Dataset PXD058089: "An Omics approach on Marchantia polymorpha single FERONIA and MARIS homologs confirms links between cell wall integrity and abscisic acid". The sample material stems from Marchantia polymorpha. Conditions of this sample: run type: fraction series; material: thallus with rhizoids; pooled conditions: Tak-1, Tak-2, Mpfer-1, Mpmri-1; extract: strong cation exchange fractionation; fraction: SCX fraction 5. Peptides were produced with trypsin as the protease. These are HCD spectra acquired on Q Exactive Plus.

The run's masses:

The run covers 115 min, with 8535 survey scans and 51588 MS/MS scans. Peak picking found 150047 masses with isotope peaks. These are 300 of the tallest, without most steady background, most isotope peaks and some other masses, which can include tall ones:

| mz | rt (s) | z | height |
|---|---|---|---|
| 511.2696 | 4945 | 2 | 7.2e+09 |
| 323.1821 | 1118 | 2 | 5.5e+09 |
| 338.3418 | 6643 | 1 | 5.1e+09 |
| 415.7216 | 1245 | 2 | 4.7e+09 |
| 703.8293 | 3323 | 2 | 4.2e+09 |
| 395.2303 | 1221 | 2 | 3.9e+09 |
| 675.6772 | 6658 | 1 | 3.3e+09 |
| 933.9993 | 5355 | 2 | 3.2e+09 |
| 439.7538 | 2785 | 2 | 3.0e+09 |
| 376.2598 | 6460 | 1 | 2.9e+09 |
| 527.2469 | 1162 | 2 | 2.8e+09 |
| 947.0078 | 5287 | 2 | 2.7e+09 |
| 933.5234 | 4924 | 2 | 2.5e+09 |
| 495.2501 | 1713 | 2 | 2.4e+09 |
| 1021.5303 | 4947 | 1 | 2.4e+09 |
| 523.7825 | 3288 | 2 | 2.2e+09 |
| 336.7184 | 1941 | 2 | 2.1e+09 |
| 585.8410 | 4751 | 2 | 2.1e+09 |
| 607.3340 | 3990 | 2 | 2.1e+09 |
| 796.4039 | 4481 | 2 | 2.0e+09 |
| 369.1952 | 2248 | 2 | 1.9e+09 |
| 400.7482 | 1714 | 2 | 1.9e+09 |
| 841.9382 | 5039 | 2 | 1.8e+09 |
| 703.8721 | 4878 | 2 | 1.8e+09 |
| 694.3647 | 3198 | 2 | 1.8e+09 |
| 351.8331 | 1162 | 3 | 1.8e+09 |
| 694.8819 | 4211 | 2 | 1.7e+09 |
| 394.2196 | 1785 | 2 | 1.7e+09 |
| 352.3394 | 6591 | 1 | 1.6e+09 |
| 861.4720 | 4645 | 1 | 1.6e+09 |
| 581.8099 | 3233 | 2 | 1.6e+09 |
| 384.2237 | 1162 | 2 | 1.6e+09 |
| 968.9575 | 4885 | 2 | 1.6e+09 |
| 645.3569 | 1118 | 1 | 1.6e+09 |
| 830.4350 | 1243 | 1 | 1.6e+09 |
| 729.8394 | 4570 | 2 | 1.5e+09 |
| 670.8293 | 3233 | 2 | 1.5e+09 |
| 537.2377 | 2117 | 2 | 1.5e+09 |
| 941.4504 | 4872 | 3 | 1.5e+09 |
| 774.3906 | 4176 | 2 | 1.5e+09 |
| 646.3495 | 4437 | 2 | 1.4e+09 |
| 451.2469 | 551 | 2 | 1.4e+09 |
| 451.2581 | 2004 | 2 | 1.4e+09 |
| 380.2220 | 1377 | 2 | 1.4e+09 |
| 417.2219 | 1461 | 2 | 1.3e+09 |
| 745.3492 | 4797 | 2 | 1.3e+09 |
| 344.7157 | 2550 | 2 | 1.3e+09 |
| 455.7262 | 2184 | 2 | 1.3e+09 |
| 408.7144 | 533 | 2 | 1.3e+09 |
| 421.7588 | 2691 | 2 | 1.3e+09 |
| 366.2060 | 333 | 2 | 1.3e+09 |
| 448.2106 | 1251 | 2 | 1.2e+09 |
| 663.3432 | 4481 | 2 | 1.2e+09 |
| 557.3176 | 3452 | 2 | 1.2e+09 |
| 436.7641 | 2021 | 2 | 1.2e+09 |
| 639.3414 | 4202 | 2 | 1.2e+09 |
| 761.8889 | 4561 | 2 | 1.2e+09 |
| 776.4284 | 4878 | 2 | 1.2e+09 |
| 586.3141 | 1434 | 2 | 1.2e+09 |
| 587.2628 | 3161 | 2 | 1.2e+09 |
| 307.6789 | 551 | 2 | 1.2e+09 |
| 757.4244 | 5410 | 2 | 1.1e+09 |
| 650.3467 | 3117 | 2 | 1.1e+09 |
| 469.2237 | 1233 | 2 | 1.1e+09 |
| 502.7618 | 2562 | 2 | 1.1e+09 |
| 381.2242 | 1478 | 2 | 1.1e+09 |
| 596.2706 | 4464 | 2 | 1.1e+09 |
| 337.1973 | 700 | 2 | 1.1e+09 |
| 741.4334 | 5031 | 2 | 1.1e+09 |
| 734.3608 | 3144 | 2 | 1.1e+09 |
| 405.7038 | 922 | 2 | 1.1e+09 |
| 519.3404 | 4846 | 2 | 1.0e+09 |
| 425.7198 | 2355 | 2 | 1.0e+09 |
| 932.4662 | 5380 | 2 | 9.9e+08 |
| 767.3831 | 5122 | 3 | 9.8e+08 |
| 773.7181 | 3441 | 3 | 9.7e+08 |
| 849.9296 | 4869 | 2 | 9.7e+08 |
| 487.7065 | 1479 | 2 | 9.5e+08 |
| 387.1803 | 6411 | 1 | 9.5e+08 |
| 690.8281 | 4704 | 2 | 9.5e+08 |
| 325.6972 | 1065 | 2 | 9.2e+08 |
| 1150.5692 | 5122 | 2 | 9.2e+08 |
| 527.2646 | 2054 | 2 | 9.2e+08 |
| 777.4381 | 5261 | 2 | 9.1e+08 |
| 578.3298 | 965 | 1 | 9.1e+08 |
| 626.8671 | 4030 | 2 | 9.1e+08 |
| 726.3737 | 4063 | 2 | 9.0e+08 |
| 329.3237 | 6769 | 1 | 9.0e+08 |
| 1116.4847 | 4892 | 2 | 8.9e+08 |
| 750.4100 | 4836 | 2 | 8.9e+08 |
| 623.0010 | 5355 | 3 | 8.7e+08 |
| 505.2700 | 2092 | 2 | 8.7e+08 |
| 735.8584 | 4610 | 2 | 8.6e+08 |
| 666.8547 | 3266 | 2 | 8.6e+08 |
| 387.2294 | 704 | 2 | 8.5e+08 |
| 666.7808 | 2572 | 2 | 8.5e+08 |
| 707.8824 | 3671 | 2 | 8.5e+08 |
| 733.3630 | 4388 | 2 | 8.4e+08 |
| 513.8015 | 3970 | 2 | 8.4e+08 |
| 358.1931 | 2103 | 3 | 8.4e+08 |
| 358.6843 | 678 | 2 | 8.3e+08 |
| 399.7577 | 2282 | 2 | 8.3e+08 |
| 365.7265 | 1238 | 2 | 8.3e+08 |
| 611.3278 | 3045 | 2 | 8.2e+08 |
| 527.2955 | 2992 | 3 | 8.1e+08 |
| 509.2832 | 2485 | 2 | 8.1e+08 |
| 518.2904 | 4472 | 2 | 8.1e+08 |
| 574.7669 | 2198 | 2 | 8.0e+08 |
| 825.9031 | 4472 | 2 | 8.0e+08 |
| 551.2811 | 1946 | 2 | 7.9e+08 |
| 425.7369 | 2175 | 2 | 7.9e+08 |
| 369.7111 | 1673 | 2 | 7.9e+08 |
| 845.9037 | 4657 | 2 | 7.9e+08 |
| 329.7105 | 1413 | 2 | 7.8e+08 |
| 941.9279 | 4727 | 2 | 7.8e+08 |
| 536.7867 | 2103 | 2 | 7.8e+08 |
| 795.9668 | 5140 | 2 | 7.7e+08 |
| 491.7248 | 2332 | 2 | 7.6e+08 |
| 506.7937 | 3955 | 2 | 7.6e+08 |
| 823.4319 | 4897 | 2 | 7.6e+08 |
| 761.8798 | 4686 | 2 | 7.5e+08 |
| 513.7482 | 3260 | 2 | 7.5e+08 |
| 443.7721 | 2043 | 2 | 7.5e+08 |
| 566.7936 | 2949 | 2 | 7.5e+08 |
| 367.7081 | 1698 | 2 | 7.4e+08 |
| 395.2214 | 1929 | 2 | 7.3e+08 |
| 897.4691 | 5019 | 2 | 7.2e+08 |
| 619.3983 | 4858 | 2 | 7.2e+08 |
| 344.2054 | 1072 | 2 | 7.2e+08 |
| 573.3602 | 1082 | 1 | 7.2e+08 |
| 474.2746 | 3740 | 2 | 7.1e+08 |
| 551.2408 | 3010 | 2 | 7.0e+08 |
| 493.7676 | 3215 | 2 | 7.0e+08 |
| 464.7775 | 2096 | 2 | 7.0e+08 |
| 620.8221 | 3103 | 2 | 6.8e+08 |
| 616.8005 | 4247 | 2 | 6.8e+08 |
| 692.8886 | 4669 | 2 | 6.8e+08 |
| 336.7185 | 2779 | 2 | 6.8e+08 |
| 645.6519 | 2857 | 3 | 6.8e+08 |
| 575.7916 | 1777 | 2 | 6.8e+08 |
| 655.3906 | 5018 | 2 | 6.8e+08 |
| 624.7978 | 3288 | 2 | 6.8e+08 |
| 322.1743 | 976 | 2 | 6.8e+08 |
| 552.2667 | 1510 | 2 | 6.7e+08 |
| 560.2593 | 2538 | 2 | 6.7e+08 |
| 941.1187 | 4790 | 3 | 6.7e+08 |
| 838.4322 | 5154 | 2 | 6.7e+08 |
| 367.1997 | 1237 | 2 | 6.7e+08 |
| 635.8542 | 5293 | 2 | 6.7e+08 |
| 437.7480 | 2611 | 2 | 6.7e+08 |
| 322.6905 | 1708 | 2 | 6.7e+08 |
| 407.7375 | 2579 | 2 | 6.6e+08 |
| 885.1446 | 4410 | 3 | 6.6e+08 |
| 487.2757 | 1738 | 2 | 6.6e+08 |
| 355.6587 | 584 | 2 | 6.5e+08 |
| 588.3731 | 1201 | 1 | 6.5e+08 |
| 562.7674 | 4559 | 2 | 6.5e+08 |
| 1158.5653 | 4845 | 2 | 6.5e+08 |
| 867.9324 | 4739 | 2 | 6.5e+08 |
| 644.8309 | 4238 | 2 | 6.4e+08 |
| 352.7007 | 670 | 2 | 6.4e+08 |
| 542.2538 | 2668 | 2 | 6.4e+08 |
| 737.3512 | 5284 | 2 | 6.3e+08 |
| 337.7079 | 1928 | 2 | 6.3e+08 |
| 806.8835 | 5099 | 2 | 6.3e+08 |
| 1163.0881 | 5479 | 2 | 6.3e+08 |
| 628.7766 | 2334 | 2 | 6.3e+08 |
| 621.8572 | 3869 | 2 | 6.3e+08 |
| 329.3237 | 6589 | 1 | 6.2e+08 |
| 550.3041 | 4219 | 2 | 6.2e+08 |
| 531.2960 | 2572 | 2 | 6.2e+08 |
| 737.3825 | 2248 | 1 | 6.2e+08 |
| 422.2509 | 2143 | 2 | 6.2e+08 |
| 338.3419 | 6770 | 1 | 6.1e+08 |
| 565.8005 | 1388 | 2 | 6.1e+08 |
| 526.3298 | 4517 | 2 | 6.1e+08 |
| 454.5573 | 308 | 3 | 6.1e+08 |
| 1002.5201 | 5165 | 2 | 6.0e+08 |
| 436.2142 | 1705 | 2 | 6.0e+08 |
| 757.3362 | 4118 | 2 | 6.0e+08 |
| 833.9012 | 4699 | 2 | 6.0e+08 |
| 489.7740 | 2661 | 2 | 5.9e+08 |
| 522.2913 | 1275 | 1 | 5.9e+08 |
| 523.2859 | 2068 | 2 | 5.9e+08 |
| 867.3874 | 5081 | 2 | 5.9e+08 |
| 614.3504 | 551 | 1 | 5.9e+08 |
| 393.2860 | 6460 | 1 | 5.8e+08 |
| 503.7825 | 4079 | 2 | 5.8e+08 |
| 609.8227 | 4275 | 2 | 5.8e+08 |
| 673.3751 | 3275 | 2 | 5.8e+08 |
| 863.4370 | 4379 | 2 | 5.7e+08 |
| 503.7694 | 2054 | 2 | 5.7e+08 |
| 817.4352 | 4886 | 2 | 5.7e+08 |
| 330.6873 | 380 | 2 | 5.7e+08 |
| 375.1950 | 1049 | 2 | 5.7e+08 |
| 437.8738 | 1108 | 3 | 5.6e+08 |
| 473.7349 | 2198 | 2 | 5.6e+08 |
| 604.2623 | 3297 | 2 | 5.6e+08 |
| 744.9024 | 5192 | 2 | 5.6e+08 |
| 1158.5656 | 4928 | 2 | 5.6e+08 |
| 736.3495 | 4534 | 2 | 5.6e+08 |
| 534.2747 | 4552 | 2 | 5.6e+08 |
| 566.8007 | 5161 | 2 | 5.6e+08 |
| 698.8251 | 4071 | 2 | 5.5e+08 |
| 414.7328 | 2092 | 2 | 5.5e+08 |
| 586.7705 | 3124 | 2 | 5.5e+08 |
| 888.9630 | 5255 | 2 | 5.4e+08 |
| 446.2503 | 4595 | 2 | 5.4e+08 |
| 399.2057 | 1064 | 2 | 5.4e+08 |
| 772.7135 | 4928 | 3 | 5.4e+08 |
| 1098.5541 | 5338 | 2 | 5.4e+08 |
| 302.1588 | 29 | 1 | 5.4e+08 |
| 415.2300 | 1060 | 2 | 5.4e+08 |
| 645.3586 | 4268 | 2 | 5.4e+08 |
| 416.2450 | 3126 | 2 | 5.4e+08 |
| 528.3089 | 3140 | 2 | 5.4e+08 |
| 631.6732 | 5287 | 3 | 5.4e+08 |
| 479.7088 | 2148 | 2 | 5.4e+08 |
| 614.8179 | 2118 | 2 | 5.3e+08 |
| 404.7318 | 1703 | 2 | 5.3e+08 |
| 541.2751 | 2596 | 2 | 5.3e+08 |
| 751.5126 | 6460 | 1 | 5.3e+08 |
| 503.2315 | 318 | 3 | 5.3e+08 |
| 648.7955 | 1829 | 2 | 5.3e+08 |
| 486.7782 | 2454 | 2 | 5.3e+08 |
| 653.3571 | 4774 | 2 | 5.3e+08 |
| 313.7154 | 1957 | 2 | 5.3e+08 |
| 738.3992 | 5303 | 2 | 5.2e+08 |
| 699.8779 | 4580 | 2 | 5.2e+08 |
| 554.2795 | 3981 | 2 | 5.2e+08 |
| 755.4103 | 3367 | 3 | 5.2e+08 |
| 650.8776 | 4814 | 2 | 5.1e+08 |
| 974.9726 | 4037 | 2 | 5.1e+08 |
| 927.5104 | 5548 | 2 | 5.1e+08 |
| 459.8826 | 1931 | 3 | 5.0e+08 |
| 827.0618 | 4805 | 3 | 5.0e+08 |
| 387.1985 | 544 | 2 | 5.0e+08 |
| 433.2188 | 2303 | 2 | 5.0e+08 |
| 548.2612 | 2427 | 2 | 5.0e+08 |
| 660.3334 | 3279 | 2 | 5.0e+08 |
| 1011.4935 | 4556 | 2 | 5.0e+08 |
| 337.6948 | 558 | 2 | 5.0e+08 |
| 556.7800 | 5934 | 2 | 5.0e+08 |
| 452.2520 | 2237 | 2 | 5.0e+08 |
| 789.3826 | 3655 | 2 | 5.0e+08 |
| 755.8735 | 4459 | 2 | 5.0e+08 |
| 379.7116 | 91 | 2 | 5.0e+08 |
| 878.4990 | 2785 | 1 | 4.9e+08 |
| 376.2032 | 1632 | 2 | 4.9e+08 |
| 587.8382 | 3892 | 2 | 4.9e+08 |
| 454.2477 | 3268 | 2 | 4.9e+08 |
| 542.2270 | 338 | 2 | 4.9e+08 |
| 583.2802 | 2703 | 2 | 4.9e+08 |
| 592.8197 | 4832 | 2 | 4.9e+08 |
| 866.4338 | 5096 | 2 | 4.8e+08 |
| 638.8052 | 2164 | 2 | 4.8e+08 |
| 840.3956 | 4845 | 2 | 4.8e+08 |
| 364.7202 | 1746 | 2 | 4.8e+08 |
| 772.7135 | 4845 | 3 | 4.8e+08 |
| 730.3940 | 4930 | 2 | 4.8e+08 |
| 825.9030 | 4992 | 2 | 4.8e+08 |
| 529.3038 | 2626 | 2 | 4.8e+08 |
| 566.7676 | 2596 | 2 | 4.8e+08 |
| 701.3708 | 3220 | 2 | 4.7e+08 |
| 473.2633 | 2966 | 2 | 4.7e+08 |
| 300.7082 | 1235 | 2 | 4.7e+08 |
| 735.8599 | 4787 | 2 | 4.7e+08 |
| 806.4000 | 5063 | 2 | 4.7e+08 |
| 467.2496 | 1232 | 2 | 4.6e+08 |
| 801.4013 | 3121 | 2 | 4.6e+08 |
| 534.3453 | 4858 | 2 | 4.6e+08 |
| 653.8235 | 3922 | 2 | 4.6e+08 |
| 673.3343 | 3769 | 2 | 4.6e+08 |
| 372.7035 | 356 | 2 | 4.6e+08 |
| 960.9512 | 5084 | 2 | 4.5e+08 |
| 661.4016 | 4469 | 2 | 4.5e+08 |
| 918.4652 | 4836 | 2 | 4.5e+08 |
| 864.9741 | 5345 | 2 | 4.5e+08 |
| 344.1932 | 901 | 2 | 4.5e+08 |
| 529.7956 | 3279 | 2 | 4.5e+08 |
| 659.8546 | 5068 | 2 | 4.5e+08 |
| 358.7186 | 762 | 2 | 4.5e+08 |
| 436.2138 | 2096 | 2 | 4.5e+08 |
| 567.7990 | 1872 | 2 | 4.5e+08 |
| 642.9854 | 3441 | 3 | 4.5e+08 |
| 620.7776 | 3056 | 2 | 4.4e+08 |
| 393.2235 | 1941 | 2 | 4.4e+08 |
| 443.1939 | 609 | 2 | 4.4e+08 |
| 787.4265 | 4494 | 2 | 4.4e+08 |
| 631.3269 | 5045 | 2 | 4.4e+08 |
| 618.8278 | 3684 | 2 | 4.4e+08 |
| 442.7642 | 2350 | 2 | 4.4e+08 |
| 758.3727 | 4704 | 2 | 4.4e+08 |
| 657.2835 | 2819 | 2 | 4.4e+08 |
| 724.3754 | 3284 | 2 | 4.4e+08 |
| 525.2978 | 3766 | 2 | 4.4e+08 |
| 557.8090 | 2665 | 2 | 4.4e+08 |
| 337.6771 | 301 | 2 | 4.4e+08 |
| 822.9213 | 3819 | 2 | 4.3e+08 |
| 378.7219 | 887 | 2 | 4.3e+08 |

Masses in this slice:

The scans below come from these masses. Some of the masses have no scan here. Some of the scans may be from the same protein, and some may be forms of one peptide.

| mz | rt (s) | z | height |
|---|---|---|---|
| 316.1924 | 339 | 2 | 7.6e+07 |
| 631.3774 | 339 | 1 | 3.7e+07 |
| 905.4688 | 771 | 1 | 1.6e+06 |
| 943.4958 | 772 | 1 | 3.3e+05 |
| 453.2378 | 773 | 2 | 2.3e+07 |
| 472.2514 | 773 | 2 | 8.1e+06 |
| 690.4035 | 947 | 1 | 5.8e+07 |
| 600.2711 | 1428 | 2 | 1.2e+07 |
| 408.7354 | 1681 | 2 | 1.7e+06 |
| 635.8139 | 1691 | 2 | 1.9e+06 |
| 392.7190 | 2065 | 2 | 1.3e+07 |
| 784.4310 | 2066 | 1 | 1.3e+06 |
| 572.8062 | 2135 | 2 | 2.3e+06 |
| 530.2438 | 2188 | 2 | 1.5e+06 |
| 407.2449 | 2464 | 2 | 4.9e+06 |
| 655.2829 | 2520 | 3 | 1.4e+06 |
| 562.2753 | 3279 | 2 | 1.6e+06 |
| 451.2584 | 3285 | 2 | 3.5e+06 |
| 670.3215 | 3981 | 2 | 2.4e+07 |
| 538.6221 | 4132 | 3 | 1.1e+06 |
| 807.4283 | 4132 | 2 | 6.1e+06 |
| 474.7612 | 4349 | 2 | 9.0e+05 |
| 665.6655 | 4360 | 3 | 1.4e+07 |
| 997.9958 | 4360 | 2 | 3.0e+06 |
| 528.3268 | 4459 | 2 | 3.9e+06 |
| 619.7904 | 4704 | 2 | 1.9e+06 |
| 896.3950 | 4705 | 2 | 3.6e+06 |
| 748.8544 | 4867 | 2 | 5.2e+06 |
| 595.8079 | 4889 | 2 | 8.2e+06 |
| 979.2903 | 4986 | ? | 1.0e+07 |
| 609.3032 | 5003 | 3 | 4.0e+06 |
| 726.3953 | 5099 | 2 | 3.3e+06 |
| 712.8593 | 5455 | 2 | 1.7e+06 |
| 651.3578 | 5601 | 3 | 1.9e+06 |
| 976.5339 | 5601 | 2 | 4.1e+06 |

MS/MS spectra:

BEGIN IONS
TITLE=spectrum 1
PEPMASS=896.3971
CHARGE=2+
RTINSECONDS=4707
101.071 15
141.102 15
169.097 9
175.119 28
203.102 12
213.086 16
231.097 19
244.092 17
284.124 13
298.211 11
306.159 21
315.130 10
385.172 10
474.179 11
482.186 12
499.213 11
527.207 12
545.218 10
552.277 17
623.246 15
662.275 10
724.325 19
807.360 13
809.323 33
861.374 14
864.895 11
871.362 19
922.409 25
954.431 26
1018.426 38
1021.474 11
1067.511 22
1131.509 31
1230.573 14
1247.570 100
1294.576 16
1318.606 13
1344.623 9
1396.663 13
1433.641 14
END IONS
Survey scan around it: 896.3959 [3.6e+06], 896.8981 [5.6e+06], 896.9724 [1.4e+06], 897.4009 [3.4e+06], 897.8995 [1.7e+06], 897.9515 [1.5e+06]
Likeliest peptide: TEQDAPEVIWSDDMR
Conf.: very high
Labelled peaks: 101.07: immonium Q; 141.10: int(AP-CO); 169.10: int(AP); 175.12: y1+; 203.10: a2+; 213.09: b2-H2O+; 231.10: b2+; 244.09: int(QD); 284.12: int(DAP); 306.16: y2+; 315.13: int(QDA); 474.18: b4+; 527.21: b5-H2O+; 545.22: b5+; 623.25: y5+; 809.32: y6+; 922.41: y7+; 1021.47: y8+; 1247.57: y10+; 1318.61: y11+; 1433.64: y12+

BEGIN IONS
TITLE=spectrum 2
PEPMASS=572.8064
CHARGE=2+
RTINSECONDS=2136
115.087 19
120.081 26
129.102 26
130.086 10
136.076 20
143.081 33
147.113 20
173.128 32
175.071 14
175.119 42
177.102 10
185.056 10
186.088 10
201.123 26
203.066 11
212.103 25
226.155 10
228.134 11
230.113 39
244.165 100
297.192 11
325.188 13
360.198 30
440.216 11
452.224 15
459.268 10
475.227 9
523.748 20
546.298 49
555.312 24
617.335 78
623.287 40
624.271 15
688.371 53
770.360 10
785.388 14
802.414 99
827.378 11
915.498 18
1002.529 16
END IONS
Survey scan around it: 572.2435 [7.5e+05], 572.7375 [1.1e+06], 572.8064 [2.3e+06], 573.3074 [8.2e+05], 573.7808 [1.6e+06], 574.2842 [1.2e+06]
Likeliest peptide: AASLNAASVANR
Conf.: very high
Labelled peaks: 115.09: a2+; 143.08: b2+; 173.13: int(SL-CO); 175.12: y1+; 186.09: int(NA); 201.12: int(SL); 212.10: b3-H2O+; 228.13: int(LN); 230.11: b3+; 325.19: b4-H2O+; 360.20: y3+; 440.22: b5-NH3+; 459.27: y4+; 546.30: y5+; 617.34: y6+; 688.37: y7+; 785.39: y8-NH3+; 802.41: y8+; 915.50: y9+; 1002.53: y10+

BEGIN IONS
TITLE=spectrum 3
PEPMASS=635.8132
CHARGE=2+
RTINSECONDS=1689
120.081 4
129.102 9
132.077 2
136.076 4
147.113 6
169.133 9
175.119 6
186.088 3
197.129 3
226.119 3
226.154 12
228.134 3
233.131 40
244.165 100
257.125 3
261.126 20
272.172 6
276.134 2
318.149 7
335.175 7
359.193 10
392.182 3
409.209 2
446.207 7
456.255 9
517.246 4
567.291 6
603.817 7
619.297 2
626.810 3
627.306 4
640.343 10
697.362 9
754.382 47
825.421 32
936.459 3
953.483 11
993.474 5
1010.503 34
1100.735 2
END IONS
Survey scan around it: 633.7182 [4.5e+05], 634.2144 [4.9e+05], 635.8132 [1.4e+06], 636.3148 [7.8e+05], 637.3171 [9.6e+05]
Likeliest peptide: M[Oxidation]LGQAGGPSPSPR
Conf.: very high
Labelled peaks: 175.12: y1+; 186.09: int(GQ); 197.13: b2-CH4SO+; 233.13: a2+; 257.13: int(GQA); 261.13: b2+; 272.17: y2+; 318.15: b3+; 446.21: b4+; 456.26: y4+; 517.25: b5+; 567.29: b7-CH4SO+; 603.82: p-CH4SO++; 626.81: p-H2O++; 627.31: p-NH3++; 640.34: y6+; 697.36: y7+; 754.38: y8+; 825.42: y9+; 936.46: y10-NH3+; 953.48: y10+; 993.47: y11-NH3+; 1010.50: y11+

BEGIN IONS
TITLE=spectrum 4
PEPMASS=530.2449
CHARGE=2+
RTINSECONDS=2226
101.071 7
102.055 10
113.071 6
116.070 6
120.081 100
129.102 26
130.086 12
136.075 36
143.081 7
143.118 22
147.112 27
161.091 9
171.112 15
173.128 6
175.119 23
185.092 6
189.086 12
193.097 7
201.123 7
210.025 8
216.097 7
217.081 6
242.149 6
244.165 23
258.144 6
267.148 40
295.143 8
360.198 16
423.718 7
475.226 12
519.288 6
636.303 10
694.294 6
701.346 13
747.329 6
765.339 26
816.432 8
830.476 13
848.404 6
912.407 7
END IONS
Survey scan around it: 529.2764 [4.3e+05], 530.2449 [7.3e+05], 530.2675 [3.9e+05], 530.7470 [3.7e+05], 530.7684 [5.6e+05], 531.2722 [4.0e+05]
Likeliest peptide: FFESM[Oxidation]GTPK
Conf.: very high
Labelled peaks: 102.06: immonium E; 120.08: immonium F; 129.10: y1-H2O+; 130.09: y1-NH3+; 147.11: y1+; 189.09: int(ES-CO); 217.08: int(ES); 244.17: y2+; 267.15: a2+; 295.14: b2+; 636.30: y6+; 701.35: y7-CH4SO+; 747.33: y7-H2O+; 765.34: y7+; 912.41: y8+

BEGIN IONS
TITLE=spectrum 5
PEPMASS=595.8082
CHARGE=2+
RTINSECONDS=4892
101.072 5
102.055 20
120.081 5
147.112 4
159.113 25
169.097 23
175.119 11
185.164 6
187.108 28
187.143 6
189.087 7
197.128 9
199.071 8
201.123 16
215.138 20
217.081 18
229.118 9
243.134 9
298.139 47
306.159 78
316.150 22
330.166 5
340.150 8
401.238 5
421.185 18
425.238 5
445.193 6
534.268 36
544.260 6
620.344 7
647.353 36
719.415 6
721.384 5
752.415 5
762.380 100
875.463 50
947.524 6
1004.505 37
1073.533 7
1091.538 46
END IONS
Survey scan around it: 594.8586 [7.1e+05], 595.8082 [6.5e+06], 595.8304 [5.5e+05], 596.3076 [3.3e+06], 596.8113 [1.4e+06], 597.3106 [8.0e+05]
Likeliest peptide: VSEIDILDMR
Conf.: very high
Labelled peaks: 102.06: immonium E; 159.11: a2+; 169.10: b2-H2O+; 175.12: y1+; 187.11: b2+; 189.09: int(SE-CO); 199.07: int(SE-H2O); 201.12: int(ID-CO); 215.14: int(EI-CO); 217.08: int(SE); 229.12: int(ID); 243.13: int(EI); 298.14: b3-H2O+; 306.16: y2+; 316.15: b3+; 330.17: int(SEI); 421.19: y3+; 445.19: int(SEID); 534.27: y4+; 544.26: b5+; 647.35: y5+; 752.42: b7-H2O+; 762.38: y6+; 875.46: y7+; 1004.51: y8+; 1073.53: y9-H2O+; 1091.54: y9+

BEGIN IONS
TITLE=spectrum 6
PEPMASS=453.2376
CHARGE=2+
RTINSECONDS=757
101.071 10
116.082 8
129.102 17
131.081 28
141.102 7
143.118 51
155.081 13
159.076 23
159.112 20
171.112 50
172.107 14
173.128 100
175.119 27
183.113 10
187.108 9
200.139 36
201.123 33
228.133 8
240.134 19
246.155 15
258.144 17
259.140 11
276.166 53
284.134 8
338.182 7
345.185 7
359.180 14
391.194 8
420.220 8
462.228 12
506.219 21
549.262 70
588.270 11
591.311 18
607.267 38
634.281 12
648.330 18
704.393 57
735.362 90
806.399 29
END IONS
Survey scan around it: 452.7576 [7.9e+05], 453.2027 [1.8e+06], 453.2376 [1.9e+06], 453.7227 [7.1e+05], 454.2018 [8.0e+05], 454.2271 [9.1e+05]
Likeliest peptide: VASVSSEAR
Conf.: very high
Labelled peaks: 131.08: int(AS-CO); 143.12: a2+; 159.08: int(AS); 159.11: int(SV-CO); 171.11: b2+; 175.12: y1+; 187.11: int(SV); 240.13: b3-H2O+; 246.16: y2+; 258.14: b3+; 359.18: y7-H2O++; 462.23: y4+; 549.26: y5+; 648.33: y6+; 735.36: y7+; 806.40: y8+

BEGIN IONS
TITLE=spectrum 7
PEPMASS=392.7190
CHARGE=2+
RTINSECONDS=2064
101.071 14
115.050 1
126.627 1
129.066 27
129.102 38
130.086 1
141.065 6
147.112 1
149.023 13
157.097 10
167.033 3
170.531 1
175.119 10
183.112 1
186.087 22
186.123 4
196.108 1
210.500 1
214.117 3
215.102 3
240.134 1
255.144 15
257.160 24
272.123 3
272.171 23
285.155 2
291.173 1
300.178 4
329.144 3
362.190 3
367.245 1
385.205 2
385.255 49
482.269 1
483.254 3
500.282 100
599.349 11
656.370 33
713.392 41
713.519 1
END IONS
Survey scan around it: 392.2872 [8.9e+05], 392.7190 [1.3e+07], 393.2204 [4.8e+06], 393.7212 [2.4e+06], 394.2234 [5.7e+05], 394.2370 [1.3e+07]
Likeliest peptide: AGGVDLPR
Conf.: very high
Labelled peaks: 101.07: a2+; 115.05: int(GG); 129.07: b2+; 129.10: int(GV-CO); 157.10: int(GV); 175.12: y1+; 186.09: b3+; 214.12: int(GGV); 215.10: int(VD); 255.14: y2-NH3+; 257.16: a4+; 272.12: int(GVD); 272.17: y2+; 285.16: b4+; 291.17: y5-H2O++; 300.18: y5++; 329.14: int(GGVD); 367.25: y3-H2O+; 385.21: int(GVDL); 385.26: y3+; 482.27: y4-H2O+; 483.25: y4-NH3+; 500.28: y4+; 599.35: y5+; 656.37: y6+; 713.39: y7+

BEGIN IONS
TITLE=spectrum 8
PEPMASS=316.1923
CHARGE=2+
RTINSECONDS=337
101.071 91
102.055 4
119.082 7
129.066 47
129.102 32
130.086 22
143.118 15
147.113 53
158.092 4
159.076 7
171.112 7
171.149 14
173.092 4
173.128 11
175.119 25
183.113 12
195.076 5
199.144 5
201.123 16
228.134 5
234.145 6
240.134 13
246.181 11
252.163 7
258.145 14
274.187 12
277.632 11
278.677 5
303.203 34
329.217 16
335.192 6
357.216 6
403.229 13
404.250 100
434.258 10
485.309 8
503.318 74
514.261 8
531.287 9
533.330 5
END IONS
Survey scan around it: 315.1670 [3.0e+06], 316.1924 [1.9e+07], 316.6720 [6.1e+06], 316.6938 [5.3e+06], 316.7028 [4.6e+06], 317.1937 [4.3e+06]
Likeliest peptide: GAVTGVK
Conf.: very high
Labelled peaks: 101.07: a2+; 129.07: b2+; 129.10: y1-H2O+; 130.09: y1-NH3+; 143.12: int(AV-CO); 147.11: y1+; 159.08: int(TG); 171.11: int(AV); 173.13: int(VT-CO); 183.11: int(VT-H2O); 201.12: int(VT); 228.13: b3+; 240.13: int(VTG-H2O); 246.18: y2+; 252.16: y5++; 258.15: int(VTG); 278.68: y6-H2O++; 303.20: y3+; 357.22: int(VTGV); 404.25: y4+; 485.31: y5-H2O+; 503.32: y5+

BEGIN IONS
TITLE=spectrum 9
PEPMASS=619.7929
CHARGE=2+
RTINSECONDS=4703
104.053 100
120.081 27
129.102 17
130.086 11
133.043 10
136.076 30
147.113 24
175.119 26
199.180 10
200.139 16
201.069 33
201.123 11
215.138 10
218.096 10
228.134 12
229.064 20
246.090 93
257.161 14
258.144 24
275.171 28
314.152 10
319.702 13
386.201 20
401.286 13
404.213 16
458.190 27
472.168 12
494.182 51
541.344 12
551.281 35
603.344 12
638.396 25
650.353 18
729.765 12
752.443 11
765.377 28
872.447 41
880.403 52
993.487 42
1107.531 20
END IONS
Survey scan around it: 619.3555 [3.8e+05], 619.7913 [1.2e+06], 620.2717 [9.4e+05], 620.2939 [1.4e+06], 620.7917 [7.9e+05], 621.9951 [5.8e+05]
Likeliest peptide: MNLDDVFEQK
Conf.: very high
Labelled peaks: 104.05: immonium M; 120.08: immonium F; 129.10: y1-H2O+; 130.09: y1-NH3+; 147.11: y1+; 200.14: int(NL-CO); 218.10: a2+; 228.13: int(NL); 229.06: b2-NH3+; 246.09: b2+; 257.16: y2-H2O+; 258.14: y2-NH3+; 275.17: y2+; 386.20: y3-H2O+; 404.21: y3+; 458.19: int(NLDD); 551.28: y4+; 650.35: y5+; 765.38: y6+; 880.40: y7+; 993.49: y8+; 1107.53: y9+

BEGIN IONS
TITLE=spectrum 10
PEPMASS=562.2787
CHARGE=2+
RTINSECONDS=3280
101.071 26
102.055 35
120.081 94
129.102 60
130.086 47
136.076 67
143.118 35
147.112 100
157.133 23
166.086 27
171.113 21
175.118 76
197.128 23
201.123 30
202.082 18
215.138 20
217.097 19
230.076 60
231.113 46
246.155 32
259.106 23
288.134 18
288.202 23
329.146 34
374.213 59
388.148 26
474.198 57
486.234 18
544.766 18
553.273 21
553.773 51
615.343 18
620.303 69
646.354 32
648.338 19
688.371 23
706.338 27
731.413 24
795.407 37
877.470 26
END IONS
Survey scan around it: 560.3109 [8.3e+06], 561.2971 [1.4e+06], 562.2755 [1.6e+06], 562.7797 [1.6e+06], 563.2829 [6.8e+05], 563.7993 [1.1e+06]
Likeliest peptide: NDVFGSPM[Oxidation]LK
Conf.: high
Labelled peaks: 120.08: immonium F; 129.10: y1-H2O+; 130.09: y1-NH3+; 147.11: y1+; 202.08: a2+; 230.08: b2+; 329.15: b3+; 553.27: p-H2O++; 648.34: y6+; 795.41: y7+

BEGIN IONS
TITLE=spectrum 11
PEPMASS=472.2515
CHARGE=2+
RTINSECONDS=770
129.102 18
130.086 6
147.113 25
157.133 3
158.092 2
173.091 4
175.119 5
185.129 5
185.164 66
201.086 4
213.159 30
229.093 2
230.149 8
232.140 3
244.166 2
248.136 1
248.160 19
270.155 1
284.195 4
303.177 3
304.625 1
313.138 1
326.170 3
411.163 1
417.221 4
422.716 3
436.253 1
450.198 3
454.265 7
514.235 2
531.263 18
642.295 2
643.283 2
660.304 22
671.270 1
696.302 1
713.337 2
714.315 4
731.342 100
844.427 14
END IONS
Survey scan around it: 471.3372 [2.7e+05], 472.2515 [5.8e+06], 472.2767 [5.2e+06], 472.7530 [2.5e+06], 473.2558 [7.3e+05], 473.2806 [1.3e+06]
Likeliest peptide: VLAENNAGR
Conf.: very high
Labelled peaks: 157.13: int(LA-CO); 158.09: y1-NH3+; 173.09: int(AE-CO); 175.12: y1+; 185.13: int(LA); 185.16: a2+; 201.09: int(AE); 213.16: b2+; 229.09: int(NN); 232.14: y2+; 284.20: b3+; 303.18: y3+; 417.22: y4+; 422.72: y8++; 514.24: y5-NH3+; 531.26: y5+; 642.30: y6-H2O+; 643.28: y6-NH3+; 660.30: y6+; 713.34: y7-H2O+; 714.32: y7-NH3+; 731.34: y7+; 844.43: y8+

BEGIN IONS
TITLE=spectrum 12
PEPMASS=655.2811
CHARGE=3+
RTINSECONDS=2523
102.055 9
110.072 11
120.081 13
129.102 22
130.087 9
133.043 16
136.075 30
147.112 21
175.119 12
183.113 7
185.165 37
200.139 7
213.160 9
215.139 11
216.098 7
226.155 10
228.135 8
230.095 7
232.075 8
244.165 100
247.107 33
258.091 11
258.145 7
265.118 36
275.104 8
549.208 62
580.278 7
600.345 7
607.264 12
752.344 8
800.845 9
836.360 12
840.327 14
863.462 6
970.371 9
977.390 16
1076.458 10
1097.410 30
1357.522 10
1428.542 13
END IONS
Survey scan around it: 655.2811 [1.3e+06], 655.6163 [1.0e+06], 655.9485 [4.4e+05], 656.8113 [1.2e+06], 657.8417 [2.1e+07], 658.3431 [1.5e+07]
Likeliest peptide: EYAC[Carbamidomethyl]NIHVGDSQC[Carbamidomethyl]ADPK
Conf.: high
Labelled peaks: 102.06: a1+; 110.07: immonium H; 129.10: y1-H2O+; 130.09: y1-NH3+; 133.04: immonium C(cam); 136.08: immonium Y; 147.11: y1+; 200.14: int(NI-CO); 216.10: int(SQ); 226.16: y2-H2O+; 228.14: int(NI); 232.08: int(AC[Carbamidomethyl]); 244.17: y2+; 265.12: a2+; 275.10: b2-H2O+; 607.26: y11++; 800.85: y14++; 836.36: y15++; 977.39: y9+; 1076.46: y10+; 1357.52: b12-NH3+

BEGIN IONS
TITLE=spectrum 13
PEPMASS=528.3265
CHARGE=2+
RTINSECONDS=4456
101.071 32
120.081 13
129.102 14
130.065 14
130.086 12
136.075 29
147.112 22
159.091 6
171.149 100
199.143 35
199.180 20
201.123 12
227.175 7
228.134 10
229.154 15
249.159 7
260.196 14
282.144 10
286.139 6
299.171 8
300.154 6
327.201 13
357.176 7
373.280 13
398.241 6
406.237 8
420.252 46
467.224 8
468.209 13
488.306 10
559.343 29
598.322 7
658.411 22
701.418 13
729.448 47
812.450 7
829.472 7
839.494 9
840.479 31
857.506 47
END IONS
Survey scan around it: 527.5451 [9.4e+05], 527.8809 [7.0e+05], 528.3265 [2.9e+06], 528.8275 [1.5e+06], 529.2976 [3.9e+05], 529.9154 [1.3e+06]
Likeliest peptide: VVQAVADILK
Conf.: very high
Labelled peaks: 101.07: immonium Q; 129.10: y1-H2O+; 130.09: y1-NH3+; 147.11: y1+; 171.15: a2+; 199.14: b2+; 199.18: int(IL-CO); 227.18: int(IL); 228.13: int(VQ); 260.20: y2+; 286.14: int(VAD); 299.17: int(VQA); 300.15: int(ADI); 327.20: b3+; 357.18: int(AVAD); 373.28: y3+; 398.24: b4+; 420.25: y8-H2O++; 488.31: y4+; 559.34: y5+; 658.41: y6+; 729.45: y7+; 839.49: y8-H2O+; 840.48: y8-NH3+; 857.51: y8+

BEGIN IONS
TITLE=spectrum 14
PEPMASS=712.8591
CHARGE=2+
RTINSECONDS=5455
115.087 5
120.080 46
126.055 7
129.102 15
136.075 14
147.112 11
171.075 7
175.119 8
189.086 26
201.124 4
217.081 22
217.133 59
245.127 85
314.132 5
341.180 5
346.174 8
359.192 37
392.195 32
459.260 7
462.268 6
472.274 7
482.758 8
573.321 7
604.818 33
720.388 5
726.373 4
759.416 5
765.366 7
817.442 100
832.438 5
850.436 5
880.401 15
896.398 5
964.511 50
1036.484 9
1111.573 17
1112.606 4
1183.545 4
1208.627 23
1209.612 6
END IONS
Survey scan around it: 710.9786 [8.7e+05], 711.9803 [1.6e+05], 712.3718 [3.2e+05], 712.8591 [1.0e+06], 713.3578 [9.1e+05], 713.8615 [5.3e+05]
Likeliest peptide: SEPFFPFTLPDK
Conf.: very high
Labelled peaks: 120.08: immonium F; 129.10: y1-H2O+; 147.11: y1+; 189.09: a2+; 217.08: b2+; 217.13: int(PF-CO); 245.13: int(PF); 314.13: b3+; 341.18: y3-H2O+; 346.17: int(PFT); 359.19: y3+; 392.20: int(PFF); 459.26: int(PFTL); 472.27: y4+; 482.76: y8++; 573.32: y5+; 604.82: y10++; 720.39: y6+; 817.44: y7+; 964.51: y8+; 1111.57: y9+; 1208.63: y10+

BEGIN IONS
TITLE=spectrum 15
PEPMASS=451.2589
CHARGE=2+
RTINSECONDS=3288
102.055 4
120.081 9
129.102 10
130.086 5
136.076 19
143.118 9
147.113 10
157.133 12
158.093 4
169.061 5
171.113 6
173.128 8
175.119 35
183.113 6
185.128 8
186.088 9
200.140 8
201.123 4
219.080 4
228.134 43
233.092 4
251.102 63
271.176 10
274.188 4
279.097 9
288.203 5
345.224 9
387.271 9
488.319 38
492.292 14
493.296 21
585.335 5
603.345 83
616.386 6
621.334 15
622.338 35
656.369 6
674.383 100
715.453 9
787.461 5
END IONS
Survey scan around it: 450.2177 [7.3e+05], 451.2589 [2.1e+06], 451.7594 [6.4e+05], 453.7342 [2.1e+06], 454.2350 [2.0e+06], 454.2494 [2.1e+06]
Likeliest peptide: GGLADTVLR
Conf.: very high
Labelled peaks: 143.12: int(GL-CO); 157.13: int(LA-CO); 158.09: y1-NH3+; 171.11: int(GL); 173.13: int(TV-CO); 175.12: y1+; 183.11: int(TV-H2O); 185.13: int(LA); 200.14: a3+; 201.12: int(TV); 228.13: b3+; 271.18: y2-NH3+; 288.20: y2+; 387.27: y3+; 488.32: y4+; 585.34: y5-H2O+; 603.35: y5+; 656.37: y6-H2O+; 674.38: y6+; 787.46: y7+

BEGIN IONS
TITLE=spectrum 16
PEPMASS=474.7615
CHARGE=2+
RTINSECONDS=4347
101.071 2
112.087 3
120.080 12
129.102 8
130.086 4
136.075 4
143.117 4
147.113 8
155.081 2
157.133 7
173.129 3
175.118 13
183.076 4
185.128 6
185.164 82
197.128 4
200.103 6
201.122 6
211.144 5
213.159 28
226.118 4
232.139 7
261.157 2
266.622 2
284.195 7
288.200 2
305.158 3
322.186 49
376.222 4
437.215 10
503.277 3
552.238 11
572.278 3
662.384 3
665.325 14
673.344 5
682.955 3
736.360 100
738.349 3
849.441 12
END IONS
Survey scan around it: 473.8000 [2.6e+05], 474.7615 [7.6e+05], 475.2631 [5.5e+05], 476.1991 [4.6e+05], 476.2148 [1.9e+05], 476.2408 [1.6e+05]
Likeliest peptide: VIALDDFR
Conf.: very high
Labelled peaks: 112.09: immonium R-NH3; 120.08: immonium F; 157.13: int(IA-CO); 175.12: y1+; 185.13: int(IA); 185.16: a2+; 213.16: b2+; 284.20: b3+; 305.16: y2-NH3+; 322.19: y2+; 437.22: y3+; 552.24: y4+; 665.33: y5+; 736.36: y6+; 849.44: y7+

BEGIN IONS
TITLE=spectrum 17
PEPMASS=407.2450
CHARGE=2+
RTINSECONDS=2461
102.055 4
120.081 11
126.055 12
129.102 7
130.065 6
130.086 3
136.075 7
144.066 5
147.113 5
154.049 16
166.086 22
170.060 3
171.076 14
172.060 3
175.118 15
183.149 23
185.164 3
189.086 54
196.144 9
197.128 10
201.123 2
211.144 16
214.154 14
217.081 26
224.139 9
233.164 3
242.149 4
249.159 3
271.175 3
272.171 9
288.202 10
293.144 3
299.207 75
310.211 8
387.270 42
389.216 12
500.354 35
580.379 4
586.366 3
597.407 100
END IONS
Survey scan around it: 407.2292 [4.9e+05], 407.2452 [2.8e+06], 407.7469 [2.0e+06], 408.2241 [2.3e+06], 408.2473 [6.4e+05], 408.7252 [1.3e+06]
Likeliest peptide: SEPLVIR
Conf.: very high
Labelled peaks: 102.06: immonium E; 175.12: y1+; 183.15: int(PL-CO); 189.09: a2+; 211.14: int(PL); 217.08: b2+; 271.18: y2-NH3+; 288.20: y2+; 299.21: y5++; 310.21: int(PLV); 387.27: y3+; 500.35: y4+; 580.38: y5-NH3+; 597.41: y5+

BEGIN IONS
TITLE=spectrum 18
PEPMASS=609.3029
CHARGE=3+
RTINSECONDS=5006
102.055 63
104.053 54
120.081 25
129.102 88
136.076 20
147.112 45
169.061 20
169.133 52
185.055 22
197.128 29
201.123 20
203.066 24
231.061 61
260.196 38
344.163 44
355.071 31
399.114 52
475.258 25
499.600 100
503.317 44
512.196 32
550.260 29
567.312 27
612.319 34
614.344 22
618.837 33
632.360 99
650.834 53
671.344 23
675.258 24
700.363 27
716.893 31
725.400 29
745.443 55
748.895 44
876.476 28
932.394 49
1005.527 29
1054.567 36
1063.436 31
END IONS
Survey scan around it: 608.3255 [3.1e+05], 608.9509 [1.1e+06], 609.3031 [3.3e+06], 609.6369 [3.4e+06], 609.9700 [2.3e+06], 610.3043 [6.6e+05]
Likeliest peptide: DDVPVM[Oxidation]VTDILHQATR
Conf.: high
Labelled peaks: 104.05: immonium M; 203.07: a2+; 231.06: b2+; 344.16: int(PVM[Oxidation]); 475.26: y4+; 499.60: y13+++; 612.32: y5+; 618.84: y11-CH4SO++; 650.83: y11++; 700.36: y12++; 716.89: y13-CH4SO++; 725.40: y6+; 748.90: y13++; 1054.57: y9+
Another precursor seems to contribute: EGNDLYKEMIESGVIK, charge 3, m/z 608.97; its peaks: 147.11: y1+; 260.20: y2+; 503.32: y5+; 632.36: y6+; 745.44: y7+; 876.48: y8+; 1005.53: y9+

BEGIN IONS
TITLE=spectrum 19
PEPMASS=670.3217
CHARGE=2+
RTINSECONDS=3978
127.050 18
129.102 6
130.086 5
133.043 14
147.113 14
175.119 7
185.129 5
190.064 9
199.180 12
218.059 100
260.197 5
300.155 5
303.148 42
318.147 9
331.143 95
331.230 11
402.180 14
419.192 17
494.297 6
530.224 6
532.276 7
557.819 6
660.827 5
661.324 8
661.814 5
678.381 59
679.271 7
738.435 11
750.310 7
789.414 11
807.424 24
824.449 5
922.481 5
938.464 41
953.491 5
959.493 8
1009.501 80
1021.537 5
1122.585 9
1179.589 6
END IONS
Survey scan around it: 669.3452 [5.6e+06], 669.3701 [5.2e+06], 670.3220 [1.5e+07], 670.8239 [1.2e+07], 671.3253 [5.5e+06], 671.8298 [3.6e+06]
Likeliest peptide: C[Carbamidomethyl]GIAMEPSYAIK
Conf.: very high
Labelled peaks: 129.10: y1-H2O+; 130.09: y1-NH3+; 133.04: a1+; 147.11: y1+; 185.13: int(IA); 190.06: a2+; 218.06: b2+; 260.20: y2+; 303.15: a3+; 331.14: b3+; 331.23: y3+; 402.18: b4+; 419.19: int(PSYA); 494.30: y4+; 532.28: int(PSYAI); 661.81: p-NH3++; 678.38: y6+; 789.41: y7-H2O+; 807.42: y7+; 938.46: y8+; 1009.50: y9+; 1122.59: y10+

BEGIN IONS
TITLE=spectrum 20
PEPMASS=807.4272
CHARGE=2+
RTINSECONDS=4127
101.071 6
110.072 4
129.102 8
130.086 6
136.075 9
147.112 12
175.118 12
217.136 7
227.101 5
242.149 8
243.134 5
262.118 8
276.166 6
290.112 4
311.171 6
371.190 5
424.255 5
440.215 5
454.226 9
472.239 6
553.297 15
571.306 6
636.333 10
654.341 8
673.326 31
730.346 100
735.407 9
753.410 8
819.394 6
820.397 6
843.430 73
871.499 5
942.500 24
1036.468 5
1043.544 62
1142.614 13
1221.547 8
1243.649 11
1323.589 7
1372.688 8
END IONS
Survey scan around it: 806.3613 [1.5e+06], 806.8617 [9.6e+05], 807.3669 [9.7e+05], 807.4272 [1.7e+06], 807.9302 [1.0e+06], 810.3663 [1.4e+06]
Likeliest peptide: GAIETVTVLGPNGETR
Conf.: very high
Labelled peaks: 101.07: a2+; 175.12: y1+; 242.15: b3+; 243.13: int(IE); 276.17: y2+; 371.19: b4+; 454.23: b5-H2O+; 472.24: b5+; 553.30: b6-H2O+; 571.31: b6+; 654.34: b7-H2O+; 673.33: y6+; 730.35: y7+; 753.41: b8-H2O+; 843.43: y8+; 942.50: y9+; 1043.54: y10+; 1142.61: y11+; 1243.65: y12+; 1372.69: y13+

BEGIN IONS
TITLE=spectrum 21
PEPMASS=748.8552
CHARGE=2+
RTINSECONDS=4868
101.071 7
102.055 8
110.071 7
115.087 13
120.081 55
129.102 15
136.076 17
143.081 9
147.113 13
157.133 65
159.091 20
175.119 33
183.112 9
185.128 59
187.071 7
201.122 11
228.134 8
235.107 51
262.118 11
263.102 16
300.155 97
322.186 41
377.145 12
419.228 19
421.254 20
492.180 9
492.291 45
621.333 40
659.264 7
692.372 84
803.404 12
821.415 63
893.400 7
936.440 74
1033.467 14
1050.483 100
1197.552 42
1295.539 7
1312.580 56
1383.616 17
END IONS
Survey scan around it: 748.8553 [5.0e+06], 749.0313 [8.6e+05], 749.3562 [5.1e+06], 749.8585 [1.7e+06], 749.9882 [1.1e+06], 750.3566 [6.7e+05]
Likeliest peptide: LADFNDEAEAVFR
Conf.: very high
Labelled peaks: 102.06: immonium E; 120.08: immonium F; 157.13: a2+; 175.12: y1+; 185.13: b2+; 187.07: int(AD); 235.11: int(DF-CO); 262.12: int(FN); 263.10: int(DF); 300.16: b3+; 322.19: y2+; 377.15: int(DFN); 421.25: y3+; 492.29: y4+; 621.33: y5+; 659.26: b6-NH3+; 692.37: y6+; 803.40: y7-H2O+; 821.42: y7+; 936.44: y8+; 1050.48: y9+; 1197.55: y10+; 1312.58: y11+; 1383.62: y12+

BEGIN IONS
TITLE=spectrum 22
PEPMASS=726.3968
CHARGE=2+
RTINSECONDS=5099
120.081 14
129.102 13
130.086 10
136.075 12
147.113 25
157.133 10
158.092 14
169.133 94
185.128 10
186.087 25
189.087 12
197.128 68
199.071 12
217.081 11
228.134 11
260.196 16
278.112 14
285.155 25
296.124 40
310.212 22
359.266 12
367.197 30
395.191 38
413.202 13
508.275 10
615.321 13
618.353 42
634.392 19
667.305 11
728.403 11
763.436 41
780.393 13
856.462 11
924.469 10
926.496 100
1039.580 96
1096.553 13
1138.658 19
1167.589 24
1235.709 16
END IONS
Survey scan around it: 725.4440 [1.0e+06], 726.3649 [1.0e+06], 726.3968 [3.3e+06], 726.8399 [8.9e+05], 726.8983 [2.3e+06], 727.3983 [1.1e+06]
Likeliest peptide: ESPVLYEFQVIK
Conf.: high
Labelled peaks: 120.08: immonium F; 129.10: y1-H2O+; 130.09: y1-NH3+; 136.08: immonium Y; 147.11: y1+; 169.13: int(PV-CO); 189.09: a2+; 197.13: int(PV); 199.07: b2-H2O+; 217.08: b2+; 228.13: int(QV); 260.20: y2+; 296.12: b3-H2O+; 310.21: int(PVL); 359.27: y3+; 395.19: b4-H2O+; 413.20: b4+; 508.28: b5-H2O+; 618.35: y10++; 634.39: y5+; 763.44: y6+; 926.50: y7+; 1039.58: y8+; 1138.66: y9+; 1235.71: y10+

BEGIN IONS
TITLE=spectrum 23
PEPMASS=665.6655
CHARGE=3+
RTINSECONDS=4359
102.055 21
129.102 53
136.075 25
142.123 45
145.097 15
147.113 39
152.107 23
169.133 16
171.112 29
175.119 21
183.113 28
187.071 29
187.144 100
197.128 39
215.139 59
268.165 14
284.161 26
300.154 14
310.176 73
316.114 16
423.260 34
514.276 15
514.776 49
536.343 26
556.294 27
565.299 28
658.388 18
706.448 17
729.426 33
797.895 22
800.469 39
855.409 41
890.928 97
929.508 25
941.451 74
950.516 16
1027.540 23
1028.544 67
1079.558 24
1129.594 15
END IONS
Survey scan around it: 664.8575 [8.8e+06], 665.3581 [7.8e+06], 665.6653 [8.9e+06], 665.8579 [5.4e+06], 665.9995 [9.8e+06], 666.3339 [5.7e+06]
Likeliest peptide: LTADEEEKEEDAVLLYK
Conf.: very high
Labelled peaks: 102.06: immonium E; 129.10: y1-H2O+; 136.08: immonium Y; 147.11: y1+; 171.11: int(AV); 187.07: int(AD); 187.14: a2+; 197.13: b2-H2O+; 215.14: b2+; 268.17: b3-H2O+; 310.18: y2+; 316.11: int(ADE); 423.26: y3+; 536.34: y4+; 706.45: y6+; 797.90: y13++; 855.41: y14++; 890.93: y15++; 941.45: y16++; 950.52: y8+; 1079.56: y9+

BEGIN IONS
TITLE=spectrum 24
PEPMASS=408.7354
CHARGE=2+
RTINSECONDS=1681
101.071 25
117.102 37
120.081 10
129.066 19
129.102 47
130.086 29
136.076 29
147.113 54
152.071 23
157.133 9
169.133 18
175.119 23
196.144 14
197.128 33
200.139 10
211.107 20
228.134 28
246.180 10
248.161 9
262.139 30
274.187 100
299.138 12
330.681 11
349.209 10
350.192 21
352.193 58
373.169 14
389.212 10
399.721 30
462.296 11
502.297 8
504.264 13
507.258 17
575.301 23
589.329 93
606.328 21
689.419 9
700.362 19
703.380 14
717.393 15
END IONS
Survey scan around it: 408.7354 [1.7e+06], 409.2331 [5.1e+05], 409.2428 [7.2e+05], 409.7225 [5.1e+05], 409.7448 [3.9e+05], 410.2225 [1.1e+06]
Likeliest peptide: VQSLDVR
Conf.: high
Labelled peaks: 101.07: immonium Q; 175.12: y1+; 200.14: a2+; 211.11: b2-NH3+; 228.13: b2+; 274.19: y2+; 350.19: y6-H2O++; 389.21: y3+; 502.30: y4+; 589.33: y5+; 700.36: y6-NH3+; 717.39: y6+

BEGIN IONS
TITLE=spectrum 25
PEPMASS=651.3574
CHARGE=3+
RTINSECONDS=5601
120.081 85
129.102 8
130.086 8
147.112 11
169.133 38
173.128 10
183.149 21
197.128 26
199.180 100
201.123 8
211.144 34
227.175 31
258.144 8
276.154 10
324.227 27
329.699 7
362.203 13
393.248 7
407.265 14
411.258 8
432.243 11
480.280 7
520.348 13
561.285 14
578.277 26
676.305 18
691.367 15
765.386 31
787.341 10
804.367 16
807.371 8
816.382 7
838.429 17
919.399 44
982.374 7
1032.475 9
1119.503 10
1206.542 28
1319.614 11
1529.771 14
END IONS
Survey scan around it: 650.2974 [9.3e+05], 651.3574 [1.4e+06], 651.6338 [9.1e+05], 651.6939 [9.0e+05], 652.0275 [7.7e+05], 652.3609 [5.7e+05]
Likeliest peptide: LIPVPLLSSLDQDEGVEK
Conf.: very high
Labelled peaks: 129.10: y1-H2O+; 130.09: y1-NH3+; 147.11: y1+; 169.13: int(PV-CO); 173.13: int(LS-CO); 183.15: int(IP-CO); 197.13: int(PV); 199.18: a2+; 201.12: int(LS); 211.14: int(IP); 227.18: b2+; 258.14: y2-H2O+; 276.15: y2+; 324.23: b3+; 407.27: int(IPVP); 411.26: int(PLLS); 432.24: y4+; 520.35: b5+; 561.29: y5+; 676.31: y6+; 765.39: y14++; 787.34: y7-NH3+; 804.37: y7+; 919.40: y8+; 1032.48: y9+; 1119.50: y10+; 1206.54: y11+; 1319.61: y12+; 1529.77: y14+

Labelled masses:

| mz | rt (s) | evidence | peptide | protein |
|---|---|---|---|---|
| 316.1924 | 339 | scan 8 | GAVTGVK | Granulins domain-containing protein (A0A176WIZ1) |
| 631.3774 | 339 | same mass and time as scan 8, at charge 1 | GAVTGVK | Granulins domain-containing protein (A0A176WIZ1) |
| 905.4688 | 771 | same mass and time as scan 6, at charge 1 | VASVSSEAR | DnaJ homologue subfamily C GRV2/DNAJC13 N-terminal domain-containing protein (A0A176WCD4) |
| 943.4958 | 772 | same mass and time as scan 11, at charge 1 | VLAENNAGR | DnaJ homologue subfamily C GRV2/DNAJC13 N-terminal domain-containing protein (A0A176WCD4) |
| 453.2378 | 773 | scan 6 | VASVSSEAR | DnaJ homologue subfamily C GRV2/DNAJC13 N-terminal domain-containing protein (A0A176WCD4) |
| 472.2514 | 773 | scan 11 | VLAENNAGR | DnaJ homologue subfamily C GRV2/DNAJC13 N-terminal domain-containing protein (A0A176WCD4) |
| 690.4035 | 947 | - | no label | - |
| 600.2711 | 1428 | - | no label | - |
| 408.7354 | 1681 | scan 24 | VQSLDVR | Band 7 domain-containing protein (A0A176WNL3) |
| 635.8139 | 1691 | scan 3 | M[Oxidation]LGQAGGPSPSPR | DnaJ homologue subfamily C GRV2/DNAJC13 N-terminal domain-containing protein (A0A176WCD4) |
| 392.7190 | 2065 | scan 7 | AGGVDLPR | F-box domain-containing protein (A0A176W505) |
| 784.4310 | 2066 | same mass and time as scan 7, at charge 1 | AGGVDLPR | F-box domain-containing protein (A0A176W505) |
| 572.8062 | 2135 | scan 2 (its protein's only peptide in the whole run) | AASLNAASVANR | Uncharacterized protein (A0A2R6WVB3) (rests on one peptide) |
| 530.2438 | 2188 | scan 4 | FFESM[Oxidation]GTPK | DnaJ homologue subfamily C GRV2/DNAJC13 N-terminal domain-containing protein (A0A176WCD4) |
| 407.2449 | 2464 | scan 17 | SEPLVIR | DnaJ homologue subfamily C GRV2/DNAJC13 N-terminal domain-containing protein (A0A176WCD4) |
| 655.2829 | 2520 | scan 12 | EYAC[Carbamidomethyl]NIHVGDSQC[Carbamidomethyl]ADPK | DnaJ homologue subfamily C GRV2/DNAJC13 N-terminal domain-containing protein (A0A176WCD4) |
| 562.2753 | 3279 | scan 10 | NDVFGSPM[Oxidation]LK | Granulins domain-containing protein (A0A176WIZ1) |
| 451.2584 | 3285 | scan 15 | GGLADTVLR | DnaJ homologue subfamily C GRV2/DNAJC13 N-terminal domain-containing protein (A0A176WCD4) |
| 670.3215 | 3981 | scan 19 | C[Carbamidomethyl]GIAMEPSYAIK | Granulins domain-containing protein (A0A176WIZ1) |
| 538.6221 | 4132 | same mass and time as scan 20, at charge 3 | GAIETVTVLGPNGETR | DnaJ homologue subfamily C GRV2/DNAJC13 N-terminal domain-containing protein (A0A176WCD4) |
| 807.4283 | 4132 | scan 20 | GAIETVTVLGPNGETR | DnaJ homologue subfamily C GRV2/DNAJC13 N-terminal domain-containing protein (A0A176WCD4) |
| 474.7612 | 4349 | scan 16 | VIALDDFR | (S)-2-hydroxy-acid oxidase (A0A176W112) |
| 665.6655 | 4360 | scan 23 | LTADEEEKEEDAVLLYK | (S)-2-hydroxy-acid oxidase (A0A176W112) |
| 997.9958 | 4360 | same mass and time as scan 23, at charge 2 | LTADEEEKEEDAVLLYK | (S)-2-hydroxy-acid oxidase (A0A176W112) |
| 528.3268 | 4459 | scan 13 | VVQAVADILK | DnaJ homologue subfamily C GRV2/DNAJC13 N-terminal domain-containing protein (A0A176WCD4) |
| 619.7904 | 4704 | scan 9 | MNLDDVFEQK | Band 7 domain-containing protein (A0A176WNL3) |
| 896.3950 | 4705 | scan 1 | TEQDAPEVIWSDDMR | DnaJ homologue subfamily C GRV2/DNAJC13 N-terminal domain-containing protein (A0A176WCD4) |
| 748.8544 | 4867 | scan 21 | LADFNDEAEAVFR | DnaJ homologue subfamily C GRV2/DNAJC13 N-terminal domain-containing protein (A0A176WCD4) |
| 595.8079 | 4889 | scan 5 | VSEIDILDMR | F-box domain-containing protein (A0A176W505) |
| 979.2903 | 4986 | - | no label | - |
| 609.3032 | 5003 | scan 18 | DDVPVM[Oxidation]VTDILHQATR | DnaJ homologue subfamily C GRV2/DNAJC13 N-terminal domain-containing protein (A0A176WCD4) |
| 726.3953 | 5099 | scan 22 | ESPVLYEFQVIK | DnaJ homologue subfamily C GRV2/DNAJC13 N-terminal domain-containing protein (A0A176WCD4) |
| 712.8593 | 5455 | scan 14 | SEPFFPFTLPDK | DnaJ homologue subfamily C GRV2/DNAJC13 N-terminal domain-containing protein (A0A176WCD4) |
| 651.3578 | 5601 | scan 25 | LIPVPLLSSLDQDEGVEK | DnaJ homologue subfamily C GRV2/DNAJC13 N-terminal domain-containing protein (A0A176WCD4) |
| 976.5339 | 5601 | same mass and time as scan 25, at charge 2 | LIPVPLLSSLDQDEGVEK | DnaJ homologue subfamily C GRV2/DNAJC13 N-terminal domain-containing protein (A0A176WCD4) |

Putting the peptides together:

- Scans 1, 3, 4, 6, 11, 12, 13, 14, 15, 17, 18, 20, 21, 22 and 25: 15 peptides of DnaJ homologue subfamily C GRV2/DNAJC13 N-terminal domain-containing protein (AXG93_857s1430, A0A176WCD4). These scans cover residues 117-125, 228-239, 329-340, 376-402, 913-928, 1131-1145, 1292-1307, 1477-1489, 1500-1517, 1693-1701, 1800-1808, 1878-1884, 2286-2298 and 2369-2377 of its 2974 residues.
- Scans 5 and 7: 2 peptides of F-box domain-containing protein (AXG93_638s1020, A0A176W505). These scans cover residues 289-298 and 324-331 of its 636 residues.
- Scans 8, 10 and 19: 3 peptides of Granulins domain-containing protein (AXG93_1409s1010, A0A176WIZ1). These scans cover residues 141-147, 336-347 and 431-440 of its 470 residues.
- Scans 9 and 24: 2 peptides of Band 7 domain-containing protein (AXG93_2528s1050, A0A176WNL3). These scans cover residues 49-55 and 110-119 of its 291 residues.
- Scans 16 and 23: 2 peptides of (S)-2-hydroxy-acid oxidase (AXG93_1129s1060, A0A176W112). These scans cover residues 57-73 and 102-109 of its 559 residues.